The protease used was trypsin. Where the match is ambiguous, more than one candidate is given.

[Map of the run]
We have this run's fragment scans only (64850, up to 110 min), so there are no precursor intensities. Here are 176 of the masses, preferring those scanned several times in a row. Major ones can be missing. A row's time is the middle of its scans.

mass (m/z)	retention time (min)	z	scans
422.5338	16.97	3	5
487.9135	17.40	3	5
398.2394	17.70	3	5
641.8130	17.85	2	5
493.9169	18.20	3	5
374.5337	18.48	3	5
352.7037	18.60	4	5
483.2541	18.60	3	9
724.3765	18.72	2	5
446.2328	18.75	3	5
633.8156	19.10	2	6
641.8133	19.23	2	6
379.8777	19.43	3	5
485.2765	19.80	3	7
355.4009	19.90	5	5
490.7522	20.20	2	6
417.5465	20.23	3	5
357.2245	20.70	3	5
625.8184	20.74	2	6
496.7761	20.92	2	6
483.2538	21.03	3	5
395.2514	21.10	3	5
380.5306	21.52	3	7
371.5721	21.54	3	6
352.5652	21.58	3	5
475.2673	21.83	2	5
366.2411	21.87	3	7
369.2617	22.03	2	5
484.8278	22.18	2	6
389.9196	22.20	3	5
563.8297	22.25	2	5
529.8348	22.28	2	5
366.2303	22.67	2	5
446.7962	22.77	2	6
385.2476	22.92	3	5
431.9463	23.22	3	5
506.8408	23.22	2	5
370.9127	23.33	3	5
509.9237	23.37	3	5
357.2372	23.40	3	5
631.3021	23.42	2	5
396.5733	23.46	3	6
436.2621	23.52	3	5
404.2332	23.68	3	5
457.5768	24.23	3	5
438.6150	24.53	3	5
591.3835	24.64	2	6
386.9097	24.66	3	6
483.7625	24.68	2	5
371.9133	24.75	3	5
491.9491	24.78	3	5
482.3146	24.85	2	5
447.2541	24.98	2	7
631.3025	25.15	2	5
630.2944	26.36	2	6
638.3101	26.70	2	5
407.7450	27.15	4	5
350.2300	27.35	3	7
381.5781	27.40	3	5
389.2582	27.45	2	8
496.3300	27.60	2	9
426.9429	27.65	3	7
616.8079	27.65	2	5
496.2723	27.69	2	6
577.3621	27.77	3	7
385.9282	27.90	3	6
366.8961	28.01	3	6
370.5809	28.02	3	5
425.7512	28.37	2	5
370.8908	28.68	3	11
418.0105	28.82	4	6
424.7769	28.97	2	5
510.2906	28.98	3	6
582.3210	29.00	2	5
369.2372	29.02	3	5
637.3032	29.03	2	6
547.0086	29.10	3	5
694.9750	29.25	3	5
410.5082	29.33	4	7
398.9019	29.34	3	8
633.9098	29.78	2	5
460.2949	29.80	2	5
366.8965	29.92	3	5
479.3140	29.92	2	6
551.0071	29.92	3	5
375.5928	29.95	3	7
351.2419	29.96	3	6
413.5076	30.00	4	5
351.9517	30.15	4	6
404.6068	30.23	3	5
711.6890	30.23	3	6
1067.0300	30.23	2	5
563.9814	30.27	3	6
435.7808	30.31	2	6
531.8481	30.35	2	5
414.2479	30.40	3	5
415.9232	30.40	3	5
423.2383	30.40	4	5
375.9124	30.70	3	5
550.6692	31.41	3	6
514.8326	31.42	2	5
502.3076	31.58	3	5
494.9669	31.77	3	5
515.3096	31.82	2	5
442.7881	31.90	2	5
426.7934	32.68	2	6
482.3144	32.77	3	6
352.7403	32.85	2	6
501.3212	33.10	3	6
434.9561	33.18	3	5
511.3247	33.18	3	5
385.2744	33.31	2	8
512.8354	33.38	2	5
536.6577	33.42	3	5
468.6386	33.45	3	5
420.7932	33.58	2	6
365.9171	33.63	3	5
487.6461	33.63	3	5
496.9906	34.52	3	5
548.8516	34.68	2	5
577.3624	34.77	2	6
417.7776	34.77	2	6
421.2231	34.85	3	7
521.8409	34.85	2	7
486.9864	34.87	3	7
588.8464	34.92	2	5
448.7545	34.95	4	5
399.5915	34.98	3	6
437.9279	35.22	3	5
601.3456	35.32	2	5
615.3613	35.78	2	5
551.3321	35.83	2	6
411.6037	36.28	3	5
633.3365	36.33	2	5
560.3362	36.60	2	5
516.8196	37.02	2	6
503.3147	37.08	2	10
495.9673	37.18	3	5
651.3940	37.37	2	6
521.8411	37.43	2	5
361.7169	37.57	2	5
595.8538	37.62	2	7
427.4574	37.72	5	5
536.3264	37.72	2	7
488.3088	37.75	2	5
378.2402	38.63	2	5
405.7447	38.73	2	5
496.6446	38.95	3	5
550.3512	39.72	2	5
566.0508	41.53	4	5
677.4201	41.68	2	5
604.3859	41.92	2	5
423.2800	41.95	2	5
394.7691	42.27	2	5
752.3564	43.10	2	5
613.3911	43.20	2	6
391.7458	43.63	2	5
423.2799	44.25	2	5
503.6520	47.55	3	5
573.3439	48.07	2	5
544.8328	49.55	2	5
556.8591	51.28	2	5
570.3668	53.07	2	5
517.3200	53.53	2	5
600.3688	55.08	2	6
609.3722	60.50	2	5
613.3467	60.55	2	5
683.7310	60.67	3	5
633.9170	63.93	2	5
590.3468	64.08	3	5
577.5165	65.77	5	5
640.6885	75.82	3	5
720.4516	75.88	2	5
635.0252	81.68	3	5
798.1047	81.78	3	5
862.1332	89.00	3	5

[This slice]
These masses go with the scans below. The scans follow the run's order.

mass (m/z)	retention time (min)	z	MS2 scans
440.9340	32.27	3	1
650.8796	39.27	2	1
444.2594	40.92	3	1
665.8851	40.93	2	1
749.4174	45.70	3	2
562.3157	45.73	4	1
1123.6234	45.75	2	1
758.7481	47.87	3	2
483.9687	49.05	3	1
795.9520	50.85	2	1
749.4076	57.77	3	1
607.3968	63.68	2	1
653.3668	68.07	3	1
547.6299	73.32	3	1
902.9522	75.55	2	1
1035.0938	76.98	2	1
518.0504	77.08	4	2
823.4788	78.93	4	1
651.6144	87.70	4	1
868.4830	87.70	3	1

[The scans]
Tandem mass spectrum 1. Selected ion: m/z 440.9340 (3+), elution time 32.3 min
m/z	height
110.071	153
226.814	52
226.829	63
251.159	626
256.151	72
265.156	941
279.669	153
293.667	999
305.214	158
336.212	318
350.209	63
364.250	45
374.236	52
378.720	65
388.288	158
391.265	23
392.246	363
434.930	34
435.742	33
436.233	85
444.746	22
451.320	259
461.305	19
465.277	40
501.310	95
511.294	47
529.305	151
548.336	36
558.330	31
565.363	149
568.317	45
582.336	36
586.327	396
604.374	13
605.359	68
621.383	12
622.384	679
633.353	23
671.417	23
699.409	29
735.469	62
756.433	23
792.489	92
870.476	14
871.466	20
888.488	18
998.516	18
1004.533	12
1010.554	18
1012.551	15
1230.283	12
Best hit: [+304.2071]-SHGIGNK[+304.2071]
Reliability: 99%
Identified fragments:
y1 451.320
y2 565.363
y3 622.384
y4 735.469
y5 792.489
y6++ 465.277
b1 392.246
b2 529.305
b2++ 265.156
b3 586.327
b3++ 293.667
b4 699.409
b4++ 350.209
b5 756.433
b5++ 378.720
b6 870.476
b6++ 435.742
y2-NH3 548.336
y3-H2O 604.374
y3-NH3 605.359
b2-H2O 511.294
b2-H2O++ 256.151
b3-H2O 568.317
a1 364.250
a2 501.310
a3 558.330
a4 671.417
precursor-H2O+++ 434.930
Imm-H 110.071
tag ion 305.214

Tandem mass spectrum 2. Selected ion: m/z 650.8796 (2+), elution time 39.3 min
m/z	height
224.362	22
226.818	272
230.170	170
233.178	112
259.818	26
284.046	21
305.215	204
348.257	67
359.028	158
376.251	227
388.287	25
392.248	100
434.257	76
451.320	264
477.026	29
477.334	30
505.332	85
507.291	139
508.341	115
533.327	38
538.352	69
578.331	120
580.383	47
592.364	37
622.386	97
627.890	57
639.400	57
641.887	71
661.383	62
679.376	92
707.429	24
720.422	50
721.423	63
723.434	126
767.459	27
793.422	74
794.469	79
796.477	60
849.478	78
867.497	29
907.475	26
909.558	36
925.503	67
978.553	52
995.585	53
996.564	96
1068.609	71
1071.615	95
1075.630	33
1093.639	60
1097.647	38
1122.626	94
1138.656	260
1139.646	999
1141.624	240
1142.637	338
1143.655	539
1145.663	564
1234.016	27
Best hit: [+304.2071]-AMATNGK[+304.2071]
Reliability: 99%
Identified fragments:
y1 451.320
y2 508.341
y3 622.386
y4 723.434
y5 794.469
y6 925.503
b1 376.251
b2 507.291
b3 578.331
b4 679.376
b5 793.422
a1 348.257
tag ion 305.215

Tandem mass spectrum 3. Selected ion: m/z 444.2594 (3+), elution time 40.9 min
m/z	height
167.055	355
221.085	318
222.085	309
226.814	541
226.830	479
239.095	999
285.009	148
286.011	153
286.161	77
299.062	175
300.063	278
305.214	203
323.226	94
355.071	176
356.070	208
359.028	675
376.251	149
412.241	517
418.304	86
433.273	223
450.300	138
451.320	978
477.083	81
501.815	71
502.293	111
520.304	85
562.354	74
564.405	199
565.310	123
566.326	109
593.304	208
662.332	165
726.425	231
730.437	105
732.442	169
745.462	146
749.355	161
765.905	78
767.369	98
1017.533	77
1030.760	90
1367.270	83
Best hit: [+304.2071]-AGC[+57.0215]SSIK[+304.2071]
Reliability: 95%
Identified fragments:
y1 451.320
y2 564.405
b1 376.251
b2 433.273
b3 593.304
b5 767.369
b4-H2O 662.332
b5-H2O 749.355
a3 565.310
tag ion 305.214

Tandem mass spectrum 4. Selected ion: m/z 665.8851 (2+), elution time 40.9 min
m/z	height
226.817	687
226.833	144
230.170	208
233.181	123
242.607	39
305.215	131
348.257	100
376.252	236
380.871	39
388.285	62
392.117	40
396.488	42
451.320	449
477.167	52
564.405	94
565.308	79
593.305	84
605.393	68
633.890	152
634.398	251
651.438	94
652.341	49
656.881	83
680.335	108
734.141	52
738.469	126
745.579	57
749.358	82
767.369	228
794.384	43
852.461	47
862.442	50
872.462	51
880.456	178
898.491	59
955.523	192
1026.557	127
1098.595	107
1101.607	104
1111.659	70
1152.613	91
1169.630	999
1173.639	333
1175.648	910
Same neutral mass as scan 3, at another charge and at about the same time. The peaks in common include that scan's b1, b3, b5, y1 and y2.
Best hit: [+304.2071]-AGC[+57.0215]SSIK[+304.2071]
Reliability: 99%
Identified fragments:
y1 451.320
y2 564.405
y3 651.438
y4 738.469
y6 955.523
b1 376.252
b3 593.305
b4 680.335
b5 767.369
b6 880.456
b5-H2O 749.358
b6-H2O 862.442
a1 348.257
a3 565.308
a4 652.341
a6 852.461
precursor-H2O++ 656.881
tag ion 305.215

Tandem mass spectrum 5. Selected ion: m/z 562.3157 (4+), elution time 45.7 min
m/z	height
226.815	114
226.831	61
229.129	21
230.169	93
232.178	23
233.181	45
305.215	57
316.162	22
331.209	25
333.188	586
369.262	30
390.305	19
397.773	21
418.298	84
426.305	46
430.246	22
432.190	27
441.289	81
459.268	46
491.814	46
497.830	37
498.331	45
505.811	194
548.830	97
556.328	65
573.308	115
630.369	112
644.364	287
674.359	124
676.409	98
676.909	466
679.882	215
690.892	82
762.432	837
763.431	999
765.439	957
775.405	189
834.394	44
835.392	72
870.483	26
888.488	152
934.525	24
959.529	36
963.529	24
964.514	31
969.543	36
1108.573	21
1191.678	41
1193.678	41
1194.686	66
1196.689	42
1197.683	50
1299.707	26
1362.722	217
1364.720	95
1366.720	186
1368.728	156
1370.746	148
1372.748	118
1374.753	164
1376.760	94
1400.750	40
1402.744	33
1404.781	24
Best hit: [+304.2071]-K[+304.2071]GSENYALTTNQGVR
Reliability: 99%
Identified fragments:
y3 331.209
y4 459.268
y5 573.308
y6 674.359
y7 775.405
y8 888.488
y9 959.529
b1++ 369.262
b2++ 397.773
b3++ 441.289
b4++ 505.811
b6++ 644.364
b7++ 679.882
y8-H2O 870.483
tag ion 305.215

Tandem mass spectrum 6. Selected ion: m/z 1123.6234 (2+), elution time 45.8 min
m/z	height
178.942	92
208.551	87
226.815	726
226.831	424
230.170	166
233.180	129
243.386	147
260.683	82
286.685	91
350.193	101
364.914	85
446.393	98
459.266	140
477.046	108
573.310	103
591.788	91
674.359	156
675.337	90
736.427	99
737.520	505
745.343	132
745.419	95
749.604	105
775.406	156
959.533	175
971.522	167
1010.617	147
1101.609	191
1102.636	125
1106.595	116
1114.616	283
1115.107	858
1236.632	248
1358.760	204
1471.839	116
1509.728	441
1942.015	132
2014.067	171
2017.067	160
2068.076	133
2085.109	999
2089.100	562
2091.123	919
Same neutral mass as scan 5, in a different charge state and at about the same time. Recurring here: scan 5's y4, y5, y6, y7 and y9.
Best hit: [+304.2071]-K[+304.2071]GSENYALTTNQGVR
Reliability: 99%
Identified fragments:
y4 459.266
y5 573.310
y6 674.359
y7 775.406
y9 959.533
y11 1236.632
y14 1509.728
b1 737.520
b4 1010.617
b7 1358.760
b8 1471.839
b8++ 736.427
precursor-H2O++ 1114.616
precursor-NH3++ 1115.107

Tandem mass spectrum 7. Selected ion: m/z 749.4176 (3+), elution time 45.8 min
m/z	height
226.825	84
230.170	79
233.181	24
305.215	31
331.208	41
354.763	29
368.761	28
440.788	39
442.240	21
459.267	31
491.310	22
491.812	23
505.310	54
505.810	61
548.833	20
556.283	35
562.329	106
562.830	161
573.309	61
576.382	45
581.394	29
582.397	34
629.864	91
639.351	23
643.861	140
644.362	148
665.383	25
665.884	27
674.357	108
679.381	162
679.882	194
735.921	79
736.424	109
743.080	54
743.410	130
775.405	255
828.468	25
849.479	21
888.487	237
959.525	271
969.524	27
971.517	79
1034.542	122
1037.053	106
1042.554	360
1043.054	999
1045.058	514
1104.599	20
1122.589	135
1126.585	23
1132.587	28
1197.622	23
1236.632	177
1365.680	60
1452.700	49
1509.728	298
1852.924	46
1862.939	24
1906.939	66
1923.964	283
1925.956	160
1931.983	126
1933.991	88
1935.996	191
The same neutral mass as scan 6, at another charge and at about the same time. The peaks in common include that scan's b8++, y4, y5, y6, y7, y9, y11 and y14.
Best hit: [+304.2071]-K[+304.2071]GSENYALTTNQGVR
Reliability: 99%
Identified fragments:
y3 331.208
y4 459.267
y5 573.309
y6 674.357
y7 775.405
y8 888.487
y9 959.525
y10 1122.589
y11 1236.632
y12 1365.680
y13 1452.700
y14 1509.728
b4++ 505.810
b5++ 562.830
b6++ 644.362
b7++ 679.882
b8++ 736.424
y4-NH3 442.240
y5-NH3 556.283
b10-H2O++ 828.468
precursor-H2O+++ 743.410
tag ion 305.215

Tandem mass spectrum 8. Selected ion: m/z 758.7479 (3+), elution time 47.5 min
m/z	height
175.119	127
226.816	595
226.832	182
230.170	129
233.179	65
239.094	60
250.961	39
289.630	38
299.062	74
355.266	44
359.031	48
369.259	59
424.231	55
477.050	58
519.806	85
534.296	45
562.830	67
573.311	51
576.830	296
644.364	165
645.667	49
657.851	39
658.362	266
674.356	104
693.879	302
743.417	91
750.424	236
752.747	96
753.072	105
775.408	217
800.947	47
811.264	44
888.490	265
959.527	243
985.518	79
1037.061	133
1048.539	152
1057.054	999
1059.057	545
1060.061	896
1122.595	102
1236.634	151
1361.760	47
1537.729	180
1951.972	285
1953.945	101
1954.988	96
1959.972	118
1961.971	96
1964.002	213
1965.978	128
Compared with scan 5, the neutral mass is about 27.99 Da heavier. Shared peaks include that scan's b1++, y5, y6, y7, y8 and y9. Shifted by that mass, divided by the ion's charge: that scan's b4++ to 519.806, b6++ to 658.362, b7++ to 693.879.
Best hit: [+304.2071]-K[+304.2071]GS[+27.9949]ENYALTTNQGVR
Reliability: 85%
Not ruled out: something unlisted (confidence 15%)
Identified fragments:
y1 175.119
y5 573.311
y6 674.356
y7 775.408
y8 888.490
y9 959.527
y10 1122.595
y11 1236.634
y14 1537.729
b1++ 369.259
b4++ 519.806
b5++ 576.830
b6++ 658.362
b7++ 693.879
b8++ 750.424
b9++ 800.947
precursor-H2O+++ 752.747
precursor-NH3+++ 753.072

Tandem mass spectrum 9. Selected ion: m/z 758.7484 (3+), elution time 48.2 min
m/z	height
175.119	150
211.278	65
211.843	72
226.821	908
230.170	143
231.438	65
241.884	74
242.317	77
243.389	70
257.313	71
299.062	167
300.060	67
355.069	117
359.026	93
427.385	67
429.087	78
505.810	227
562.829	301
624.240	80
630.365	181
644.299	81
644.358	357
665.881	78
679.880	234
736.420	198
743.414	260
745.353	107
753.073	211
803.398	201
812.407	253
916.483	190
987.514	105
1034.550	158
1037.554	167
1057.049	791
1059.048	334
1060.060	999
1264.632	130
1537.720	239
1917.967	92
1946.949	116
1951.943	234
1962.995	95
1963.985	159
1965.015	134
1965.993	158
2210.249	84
Best hit: [+304.2071]-K[+304.2071]GSENYALT[+27.9949]TNQGVR
Reliability: 45%
Not ruled out: [+304.2071]-K[+304.2071]GSENYALTT[+27.9949]NQGVR (confidence 45%); something unlisted (confidence 10%)
Identified fragments (top candidate):
y1 175.119
y7 803.398
y8 916.483
y9 987.514
y11 1264.632
y14 1537.720
b4++ 505.810
b5++ 562.829
b6++ 644.358
b7++ 679.880
b8++ 736.420
precursor-NH3+++ 753.073

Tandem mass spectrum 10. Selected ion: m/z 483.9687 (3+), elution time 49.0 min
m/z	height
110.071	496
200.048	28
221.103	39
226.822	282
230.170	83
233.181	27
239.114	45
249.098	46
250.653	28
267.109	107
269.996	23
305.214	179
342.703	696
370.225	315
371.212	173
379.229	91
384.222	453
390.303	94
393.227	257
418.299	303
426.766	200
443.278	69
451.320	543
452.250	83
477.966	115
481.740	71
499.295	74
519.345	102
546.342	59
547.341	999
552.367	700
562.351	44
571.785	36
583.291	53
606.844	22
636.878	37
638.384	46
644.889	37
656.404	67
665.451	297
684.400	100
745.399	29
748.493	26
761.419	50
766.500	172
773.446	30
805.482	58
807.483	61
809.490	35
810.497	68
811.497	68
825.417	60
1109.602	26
Best hit: [+304.2071]-IEHTLTK[+304.2071]
Reliability: 99%
Identified fragments:
y1 451.320
y2 552.367
y3 665.451
y4 766.500
b1 418.299
b2 547.341
b3 684.400
b3++ 342.703
b4++ 393.227
y4-H2O 748.493
y5-H2O++ 443.278
b4-H2O++ 384.222
a1 390.303
a2 519.345
a3 656.404
precursor-H2O+++ 477.966
internal-HT-H2O 221.103
internal-HT 239.114
internal-EH-H2O 249.098
internal-EH 267.109
Imm-H 110.071
tag ion 305.214

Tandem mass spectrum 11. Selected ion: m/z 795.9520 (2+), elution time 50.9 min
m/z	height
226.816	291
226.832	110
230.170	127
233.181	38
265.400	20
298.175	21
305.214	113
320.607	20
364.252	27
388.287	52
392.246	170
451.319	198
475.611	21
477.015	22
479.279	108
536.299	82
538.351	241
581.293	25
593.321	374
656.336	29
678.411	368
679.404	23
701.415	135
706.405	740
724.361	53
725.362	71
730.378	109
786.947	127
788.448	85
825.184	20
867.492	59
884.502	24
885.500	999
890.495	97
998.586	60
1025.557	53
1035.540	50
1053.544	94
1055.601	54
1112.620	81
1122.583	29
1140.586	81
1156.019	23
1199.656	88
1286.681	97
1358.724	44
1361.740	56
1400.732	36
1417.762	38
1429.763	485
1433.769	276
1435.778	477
Best hit: [+304.2071]-SSGGLPSYSK[+304.2071]
Reliability: 99%
Identified fragments:
y1 451.319
y2 538.351
y3 701.415
y4 788.448
y5 885.500
y6 998.586
y7 1055.601
y8 1112.620
y9 1199.656
b1 392.246
b2 479.279
b3 536.299
b4 593.321
b5 706.405
b7 890.495
b8 1053.544
b9 1140.586
y5-H2O 867.492
b8-H2O 1035.540
b9-H2O 1122.583
a1 364.252
a5 678.411
a8 1025.557
precursor-H2O++ 786.947
internal-LPS 298.175
tag ion 305.214

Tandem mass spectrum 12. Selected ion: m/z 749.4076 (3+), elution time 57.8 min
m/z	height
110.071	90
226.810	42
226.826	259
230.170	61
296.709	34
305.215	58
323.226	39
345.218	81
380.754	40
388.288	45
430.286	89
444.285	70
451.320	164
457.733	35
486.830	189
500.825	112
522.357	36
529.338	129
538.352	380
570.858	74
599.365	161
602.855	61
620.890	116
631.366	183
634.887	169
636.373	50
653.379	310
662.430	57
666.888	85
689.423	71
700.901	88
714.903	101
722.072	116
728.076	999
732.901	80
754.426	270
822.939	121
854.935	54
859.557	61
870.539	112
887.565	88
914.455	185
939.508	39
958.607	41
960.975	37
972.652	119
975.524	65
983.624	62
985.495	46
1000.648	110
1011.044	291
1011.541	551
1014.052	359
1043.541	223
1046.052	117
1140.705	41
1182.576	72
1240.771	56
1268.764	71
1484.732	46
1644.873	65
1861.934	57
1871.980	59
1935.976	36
Best hit: [+304.2071]-LRDVVIGM[+15.9949]GAC[+57.0215]TDSK[+304.2071]
Reliability: 99%
Identified fragments:
y1 451.320
y2 538.352
y3 653.379
y4 754.426
y5 914.455
y5++ 457.733
y6 985.495
b3 689.423
b3++ 345.218
b5 887.565
b5++ 444.285
b6 1000.648
b6++ 500.825
b7++ 529.338
b8++ 602.855
b9++ 631.366
b10++ 666.888
b13++ 854.935
y9-CH4SO 1182.576
b5-NH3 870.539
b6-NH3 983.624
b8-CH4SO 1140.705
b10-CH4SO 1268.764
b13-CH4SO 1644.873
a6 972.652
precursor-CH4SO+++ 728.076
tag ion 305.215

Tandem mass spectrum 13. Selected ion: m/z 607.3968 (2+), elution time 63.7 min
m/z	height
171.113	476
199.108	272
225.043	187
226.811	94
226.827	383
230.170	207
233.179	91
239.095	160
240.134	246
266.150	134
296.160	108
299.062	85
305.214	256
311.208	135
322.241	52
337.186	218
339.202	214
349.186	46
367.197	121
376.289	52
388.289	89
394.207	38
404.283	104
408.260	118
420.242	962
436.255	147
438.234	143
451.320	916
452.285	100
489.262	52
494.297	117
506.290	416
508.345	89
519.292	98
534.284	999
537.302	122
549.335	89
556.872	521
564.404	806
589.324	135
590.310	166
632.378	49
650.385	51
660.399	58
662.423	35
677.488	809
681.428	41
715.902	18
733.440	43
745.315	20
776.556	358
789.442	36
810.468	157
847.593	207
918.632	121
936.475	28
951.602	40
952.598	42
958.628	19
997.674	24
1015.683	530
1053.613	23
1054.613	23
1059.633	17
Best hit: TPPAAVLLK[+304.2071]
Reliability: 99%
Identified fragments:
y1 451.320
y2 564.404
y3 677.488
y4 776.556
y5 847.593
y6 918.632
y7 1015.683
y7++ 508.345
y8++ 556.872
b2 199.108
b3 296.160
b4 367.197
b5 438.234
b6 537.302
b7 650.385
b4-H2O 349.186
b6-H2O 519.292
b7-H2O 632.378
a2 171.113
a4 339.202
internal-PAA 240.134
internal-PPA 266.150
internal-PPAA 337.186
internal-PPAAV 436.255
internal-PAAVL 452.285
internal-PPAAVL 549.335
tag ion 305.214

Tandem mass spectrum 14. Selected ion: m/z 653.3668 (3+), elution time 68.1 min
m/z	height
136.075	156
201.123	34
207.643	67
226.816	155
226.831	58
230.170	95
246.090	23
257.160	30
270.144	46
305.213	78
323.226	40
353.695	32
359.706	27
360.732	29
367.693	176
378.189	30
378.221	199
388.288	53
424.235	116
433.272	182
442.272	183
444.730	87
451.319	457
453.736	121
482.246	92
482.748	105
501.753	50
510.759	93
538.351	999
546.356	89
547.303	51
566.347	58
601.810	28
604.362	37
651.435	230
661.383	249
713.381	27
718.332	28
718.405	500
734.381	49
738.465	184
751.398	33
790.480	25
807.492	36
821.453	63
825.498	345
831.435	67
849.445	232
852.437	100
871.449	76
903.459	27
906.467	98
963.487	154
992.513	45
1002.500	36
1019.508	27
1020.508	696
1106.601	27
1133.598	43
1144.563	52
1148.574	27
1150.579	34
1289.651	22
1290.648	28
Best hit: [+304.2071]-QLDGMGGGISSLSK[+304.2071]
Reliability: 99%
Identified fragments:
y1 451.319
y2 538.351
y3 651.435
y4 738.465
y5 825.498
b1 433.272
b2 546.356
b3 661.383
b4 718.405
b5 849.445
b6 906.467
b7 963.487
b8 1020.508
b9 1133.598
y4-H2O++ 360.732
y5-H2O 807.492
b5-H2O 831.435
b8-H2O 1002.500
b11-H2O 1289.651
a5 821.453
a8 992.513
internal-IS 201.123
internal-GMG 246.090
tag ion 305.213
b11-H2O iso1 1290.648

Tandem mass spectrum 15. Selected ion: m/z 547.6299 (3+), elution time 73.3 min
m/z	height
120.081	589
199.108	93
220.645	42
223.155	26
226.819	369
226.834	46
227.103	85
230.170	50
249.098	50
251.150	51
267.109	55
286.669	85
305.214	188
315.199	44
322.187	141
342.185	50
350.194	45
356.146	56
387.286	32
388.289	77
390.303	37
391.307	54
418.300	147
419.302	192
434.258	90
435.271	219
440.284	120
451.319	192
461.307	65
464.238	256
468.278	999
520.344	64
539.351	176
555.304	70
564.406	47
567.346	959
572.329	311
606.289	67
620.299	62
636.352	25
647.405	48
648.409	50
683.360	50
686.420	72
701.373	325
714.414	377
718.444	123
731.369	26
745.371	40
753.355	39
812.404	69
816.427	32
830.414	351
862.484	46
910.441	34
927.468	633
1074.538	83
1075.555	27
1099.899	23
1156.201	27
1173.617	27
Best hit: [+304.2071]-YVFPEEHLFR
Reliability: 99%
Identified fragments:
y2 322.187
y3 435.271
y4 572.329
y4++ 286.669
y5 701.373
y6 830.414
y7 927.468
y7++ 464.238
y8 1074.538
b1 468.278
b2 567.346
b3 714.414
y4-NH3 555.304
y5-H2O 683.360
y5-H2O++ 342.185
y6-H2O 812.404
y7-NH3 910.441
a1 440.284
a2 539.351
a3 686.420
internal-PE-CO 199.108
internal-HL-CO 223.155
internal-PE 227.103
internal-EH-H2O 249.098
internal-HL 251.150
internal-EH 267.109
internal-PEE 356.146
internal-PEEHL 606.289
internal-PEEHLF 753.355
Imm-F 120.081
tag ion 305.214

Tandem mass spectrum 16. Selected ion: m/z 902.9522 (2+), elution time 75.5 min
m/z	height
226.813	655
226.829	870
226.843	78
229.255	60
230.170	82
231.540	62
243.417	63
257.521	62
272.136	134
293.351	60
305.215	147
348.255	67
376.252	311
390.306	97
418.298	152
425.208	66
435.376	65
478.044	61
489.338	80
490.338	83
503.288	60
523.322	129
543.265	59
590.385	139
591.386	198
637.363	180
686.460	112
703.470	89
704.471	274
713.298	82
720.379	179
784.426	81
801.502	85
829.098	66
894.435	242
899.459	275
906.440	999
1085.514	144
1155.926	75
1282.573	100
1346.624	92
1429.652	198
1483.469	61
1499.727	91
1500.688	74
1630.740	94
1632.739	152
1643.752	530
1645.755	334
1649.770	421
Best hit: [+304.2071]-AFNFDGEFNVANR
Reliability: 99%
Identified fragments:
y6 720.379
y7++ 425.208
y8 906.440
y11 1282.573
y12 1429.652
b1 376.252
b2 523.322
b3 637.363
b4 784.426
b5 899.459
b7 1085.514
b9 1346.624
y2-NH3 272.136
b11-NH3 1499.727
a1 348.255
precursor-NH3++ 894.435
tag ion 305.215

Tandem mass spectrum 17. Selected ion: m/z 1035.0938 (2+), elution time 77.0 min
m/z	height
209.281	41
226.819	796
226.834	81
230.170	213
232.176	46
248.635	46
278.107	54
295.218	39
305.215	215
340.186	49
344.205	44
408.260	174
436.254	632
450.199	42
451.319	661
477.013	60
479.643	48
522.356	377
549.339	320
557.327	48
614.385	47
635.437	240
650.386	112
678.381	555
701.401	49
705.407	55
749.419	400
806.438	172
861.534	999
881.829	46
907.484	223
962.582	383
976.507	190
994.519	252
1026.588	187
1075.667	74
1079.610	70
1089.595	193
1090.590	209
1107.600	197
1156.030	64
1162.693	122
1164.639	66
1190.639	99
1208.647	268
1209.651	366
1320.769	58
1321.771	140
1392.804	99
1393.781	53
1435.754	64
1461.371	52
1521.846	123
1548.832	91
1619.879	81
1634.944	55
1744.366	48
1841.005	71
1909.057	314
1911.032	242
Best hit: [+304.2071]-MLEAGTSITPELAK[+304.2071]
Reliability: 99%
Identified fragments:
y1 451.319
y2 522.356
y3 635.437
y5 861.534
y6 962.582
y7 1075.667
y8 1162.693
y10 1320.769
b1 436.254
b2 549.339
b3 678.381
b4 749.419
b5 806.438
b6 907.484
b7 994.519
b8 1107.600
b9 1208.647
b7-H2O 976.507
b8-H2O 1089.595
b9-H2O 1190.639
a1 408.260
a3 650.386
a8 1079.610
precursor-NH3++ 1026.588
internal-PEL 340.186
tag ion 305.215
b8-H2O iso1 1090.590
b9 iso1 1209.651

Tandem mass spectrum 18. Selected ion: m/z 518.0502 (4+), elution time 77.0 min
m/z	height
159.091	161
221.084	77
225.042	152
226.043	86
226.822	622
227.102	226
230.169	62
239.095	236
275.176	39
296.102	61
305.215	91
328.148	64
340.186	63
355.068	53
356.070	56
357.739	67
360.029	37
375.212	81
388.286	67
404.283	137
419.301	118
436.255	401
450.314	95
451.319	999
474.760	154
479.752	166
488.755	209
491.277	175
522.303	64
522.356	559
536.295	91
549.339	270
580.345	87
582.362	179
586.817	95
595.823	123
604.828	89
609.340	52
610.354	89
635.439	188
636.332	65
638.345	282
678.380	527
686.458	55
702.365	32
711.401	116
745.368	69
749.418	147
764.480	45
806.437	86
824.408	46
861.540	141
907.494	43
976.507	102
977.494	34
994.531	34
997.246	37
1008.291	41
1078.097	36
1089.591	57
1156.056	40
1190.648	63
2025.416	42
Same neutral mass as scan 17, in a different charge state and at about the same time. Recurring here: scan 17's b3, b4, b5, b6, y1, y2, y3 and y5.
Best hit: [+304.2071]-MLEAGTSITPELAK[+304.2071]
Reliability: 99%
Identified fragments:
y1 451.319
y2 522.356
y3 635.439
y4 764.480
y5 861.540
b1 436.255
b2 549.339
b3 678.380
b4 749.418
b5 806.437
b6 907.494
b7-H2O 976.507
b8-H2O 1089.591
b9-H2O 1190.648
internal-PE 227.102
internal-TPE 328.148
internal-PEL 340.186
tag ion 305.215

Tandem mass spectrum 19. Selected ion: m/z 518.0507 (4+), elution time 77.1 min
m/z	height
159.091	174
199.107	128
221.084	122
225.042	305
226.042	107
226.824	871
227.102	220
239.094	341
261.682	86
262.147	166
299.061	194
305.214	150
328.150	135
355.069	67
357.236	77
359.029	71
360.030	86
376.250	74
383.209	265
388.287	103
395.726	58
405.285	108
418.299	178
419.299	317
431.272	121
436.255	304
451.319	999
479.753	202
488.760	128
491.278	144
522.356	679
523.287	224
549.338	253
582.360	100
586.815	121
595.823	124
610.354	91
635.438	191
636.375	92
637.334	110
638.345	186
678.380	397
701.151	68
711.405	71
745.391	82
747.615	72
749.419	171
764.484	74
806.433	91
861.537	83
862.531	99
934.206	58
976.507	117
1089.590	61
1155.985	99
The same neutral mass as scan 17, at another charge and at about the same time. Recurring here: scan 17's b2, b3, b4, b5, y1, y2, y3 and y5.
Best hit: [+304.2071]-MLEAGTSITPELAK[+304.2071]
Reliability: 99%
Identified fragments:
y1 451.319
y2 522.356
y2++ 261.682
y3 635.438
y4 764.484
y5 861.537
y5++ 431.272
b1 436.255
b2 549.338
b3 678.380
b4 749.419
b5 806.433
b7-H2O 976.507
b8-H2O 1089.590
internal-TPE 328.150
tag ion 305.214

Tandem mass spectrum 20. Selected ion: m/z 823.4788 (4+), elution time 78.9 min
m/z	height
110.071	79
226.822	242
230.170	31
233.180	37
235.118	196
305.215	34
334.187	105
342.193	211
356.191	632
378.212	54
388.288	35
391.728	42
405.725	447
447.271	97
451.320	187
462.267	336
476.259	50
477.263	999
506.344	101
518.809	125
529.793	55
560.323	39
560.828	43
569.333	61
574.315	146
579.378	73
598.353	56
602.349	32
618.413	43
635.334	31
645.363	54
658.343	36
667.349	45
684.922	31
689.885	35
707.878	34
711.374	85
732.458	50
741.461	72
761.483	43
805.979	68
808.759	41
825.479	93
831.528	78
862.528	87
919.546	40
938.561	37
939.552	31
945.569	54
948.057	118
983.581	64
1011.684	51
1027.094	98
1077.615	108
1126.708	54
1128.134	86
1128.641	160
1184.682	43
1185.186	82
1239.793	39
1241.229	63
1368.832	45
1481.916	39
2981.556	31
Best hit: [+304.2071]-GDPHVLLTTSAGNIELELDK[+304.2071]QK[+304.2071]
Reliability: 90%
Identified fragments:
y1 451.320
y2 579.378
y3 1011.684
y3++ 506.344
y4 1126.708
y5 1239.793
y6 1368.832
y6++ 684.922
y7 1481.916
y7++ 741.461
y8++ 805.979
y9++ 862.528
y10++ 919.546
y11++ 948.057
y12++ 983.581
y13++ 1027.094
y14++ 1077.615
y15++ 1128.134
y16++ 1184.682
y17++ 1241.229
b2 477.263
b3 574.315
b4 711.374
b4++ 356.191
b5++ 405.725
b6++ 462.267
b7++ 518.809
b8++ 569.333
y7-H2O++ 732.458
y11-NH3++ 939.552
b8-H2O++ 560.323
b11-H2O++ 689.885
internal-PH 235.118
internal-PHV 334.187
internal-PHVL 447.271
Imm-H 110.071
tag ion 305.215
b8-H2O++ iso1 560.828
y15++ iso1 1128.641
y16++ iso1 1185.186

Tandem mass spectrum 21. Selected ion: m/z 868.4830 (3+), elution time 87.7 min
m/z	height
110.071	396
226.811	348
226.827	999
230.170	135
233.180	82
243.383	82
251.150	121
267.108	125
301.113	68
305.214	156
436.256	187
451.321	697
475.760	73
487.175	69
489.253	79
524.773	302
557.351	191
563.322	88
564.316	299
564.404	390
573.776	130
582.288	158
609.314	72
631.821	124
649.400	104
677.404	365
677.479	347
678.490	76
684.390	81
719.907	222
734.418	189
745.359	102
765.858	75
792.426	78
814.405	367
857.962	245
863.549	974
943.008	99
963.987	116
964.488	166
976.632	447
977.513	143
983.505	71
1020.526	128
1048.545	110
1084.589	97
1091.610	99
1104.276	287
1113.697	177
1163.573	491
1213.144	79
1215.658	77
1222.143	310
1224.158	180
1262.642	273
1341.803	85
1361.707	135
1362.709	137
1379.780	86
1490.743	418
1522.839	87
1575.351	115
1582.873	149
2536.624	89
Best hit: [+304.2071]-MQLGENADVVEHLGELLK[+304.2071]
Reliability: 99%
Identified fragments:
y1 451.321
y2 564.404
y3 677.479
y5 863.549
y6 976.632
y7 1113.697
y7++ 557.351
y9 1341.803
y17++ 1084.589
b1 436.256
b2 564.316
b3 677.404
b4 734.418
b6 977.513
b7 1048.545
b8 1163.573
b9 1262.642
b10 1361.707
b11 1490.743
b12++ 814.405
b15++ 963.987
b16++ 1020.526
a3 649.400
internal-HL 251.150
internal-EH 267.108
internal-GEN 301.113
Imm-H 110.071
tag ion 305.214
b15++ iso1 964.488
b10 iso1 1362.709

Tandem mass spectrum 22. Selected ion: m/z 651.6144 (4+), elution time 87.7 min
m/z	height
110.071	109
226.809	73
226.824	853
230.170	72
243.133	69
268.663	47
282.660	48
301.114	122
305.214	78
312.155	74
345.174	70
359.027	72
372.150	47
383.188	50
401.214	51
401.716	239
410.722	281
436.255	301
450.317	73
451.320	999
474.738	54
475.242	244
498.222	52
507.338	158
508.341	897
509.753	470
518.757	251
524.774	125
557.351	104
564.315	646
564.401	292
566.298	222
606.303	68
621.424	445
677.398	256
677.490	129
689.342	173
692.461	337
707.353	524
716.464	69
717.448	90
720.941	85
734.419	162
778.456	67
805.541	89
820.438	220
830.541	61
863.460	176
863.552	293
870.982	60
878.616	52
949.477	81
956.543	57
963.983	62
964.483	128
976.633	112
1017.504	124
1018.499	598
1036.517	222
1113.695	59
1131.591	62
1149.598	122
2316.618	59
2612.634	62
Same neutral mass as scan 21, in a different charge state and at about the same time. Shared peaks include that scan's b15++, y1, y2, y3, y5, y6, y7 and y7++.
Best hit: [+304.2071]-MQLGENADVVEHLGELLK[+304.2071]
Reliability: 99%
Identified fragments:
y1 451.320
y2 564.401
y3 677.490
y5 863.552
y6 976.633
y7 1113.695
y7++ 557.351
y10++ 720.941
y11++ 778.456
b1 436.255
b2 564.315
b3 677.398
b4 734.419
b5 863.460
b15++ 963.983
internal-GEN 301.114
internal-GENA 372.150
Imm-H 110.071
tag ion 305.214
b15++ iso1 964.483
Looks chimeric with: [+304.2071]-GDETLESLLALGK[+304.2071]/3 at m/z 652.05, with y2 508.341, b3 606.303, y3 621.424, y4 692.461, b4 707.353, y5 805.541, b5 820.438, b6 949.477, b7 1036.517, b8 1149.598

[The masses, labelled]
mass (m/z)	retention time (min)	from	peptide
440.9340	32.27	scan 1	[+304.2071]-SHGIGNK[+304.2071]
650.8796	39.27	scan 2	[+304.2071]-AMATNGK[+304.2071]
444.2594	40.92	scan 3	[+304.2071]-AGC[+57.0215]SSIK[+304.2071]
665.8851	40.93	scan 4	[+304.2071]-AGC[+57.0215]SSIK[+304.2071]
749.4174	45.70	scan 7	[+304.2071]-K[+304.2071]GSENYALTTNQGVR
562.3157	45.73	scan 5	[+304.2071]-K[+304.2071]GSENYALTTNQGVR
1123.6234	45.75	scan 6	[+304.2071]-K[+304.2071]GSENYALTTNQGVR
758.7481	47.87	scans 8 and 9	[+304.2071]-K[+304.2071]GS[+27.9949]ENYALTTNQGVR
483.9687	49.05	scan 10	[+304.2071]-IEHTLTK[+304.2071]
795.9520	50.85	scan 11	[+304.2071]-SSGGLPSYSK[+304.2071]
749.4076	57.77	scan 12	[+304.2071]-LRDVVIGM[+15.9949]GAC[+57.0215]TDSK[+304.2071]
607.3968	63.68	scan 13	TPPAAVLLK[+304.2071]
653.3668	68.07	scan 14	[+304.2071]-QLDGMGGGISSLSK[+304.2071]
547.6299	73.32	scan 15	[+304.2071]-YVFPEEHLFR
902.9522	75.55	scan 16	[+304.2071]-AFNFDGEFNVANR
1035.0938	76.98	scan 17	[+304.2071]-MLEAGTSITPELAK[+304.2071]
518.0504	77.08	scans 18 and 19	[+304.2071]-MLEAGTSITPELAK[+304.2071]
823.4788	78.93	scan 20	[+304.2071]-GDPHVLLTTSAGNIELELDK[+304.2071]QK[+304.2071]
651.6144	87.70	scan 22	[+304.2071]-MQLGENADVVEHLGELLK[+304.2071]
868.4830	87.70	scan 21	[+304.2071]-MQLGENADVVEHLGELLK[+304.2071]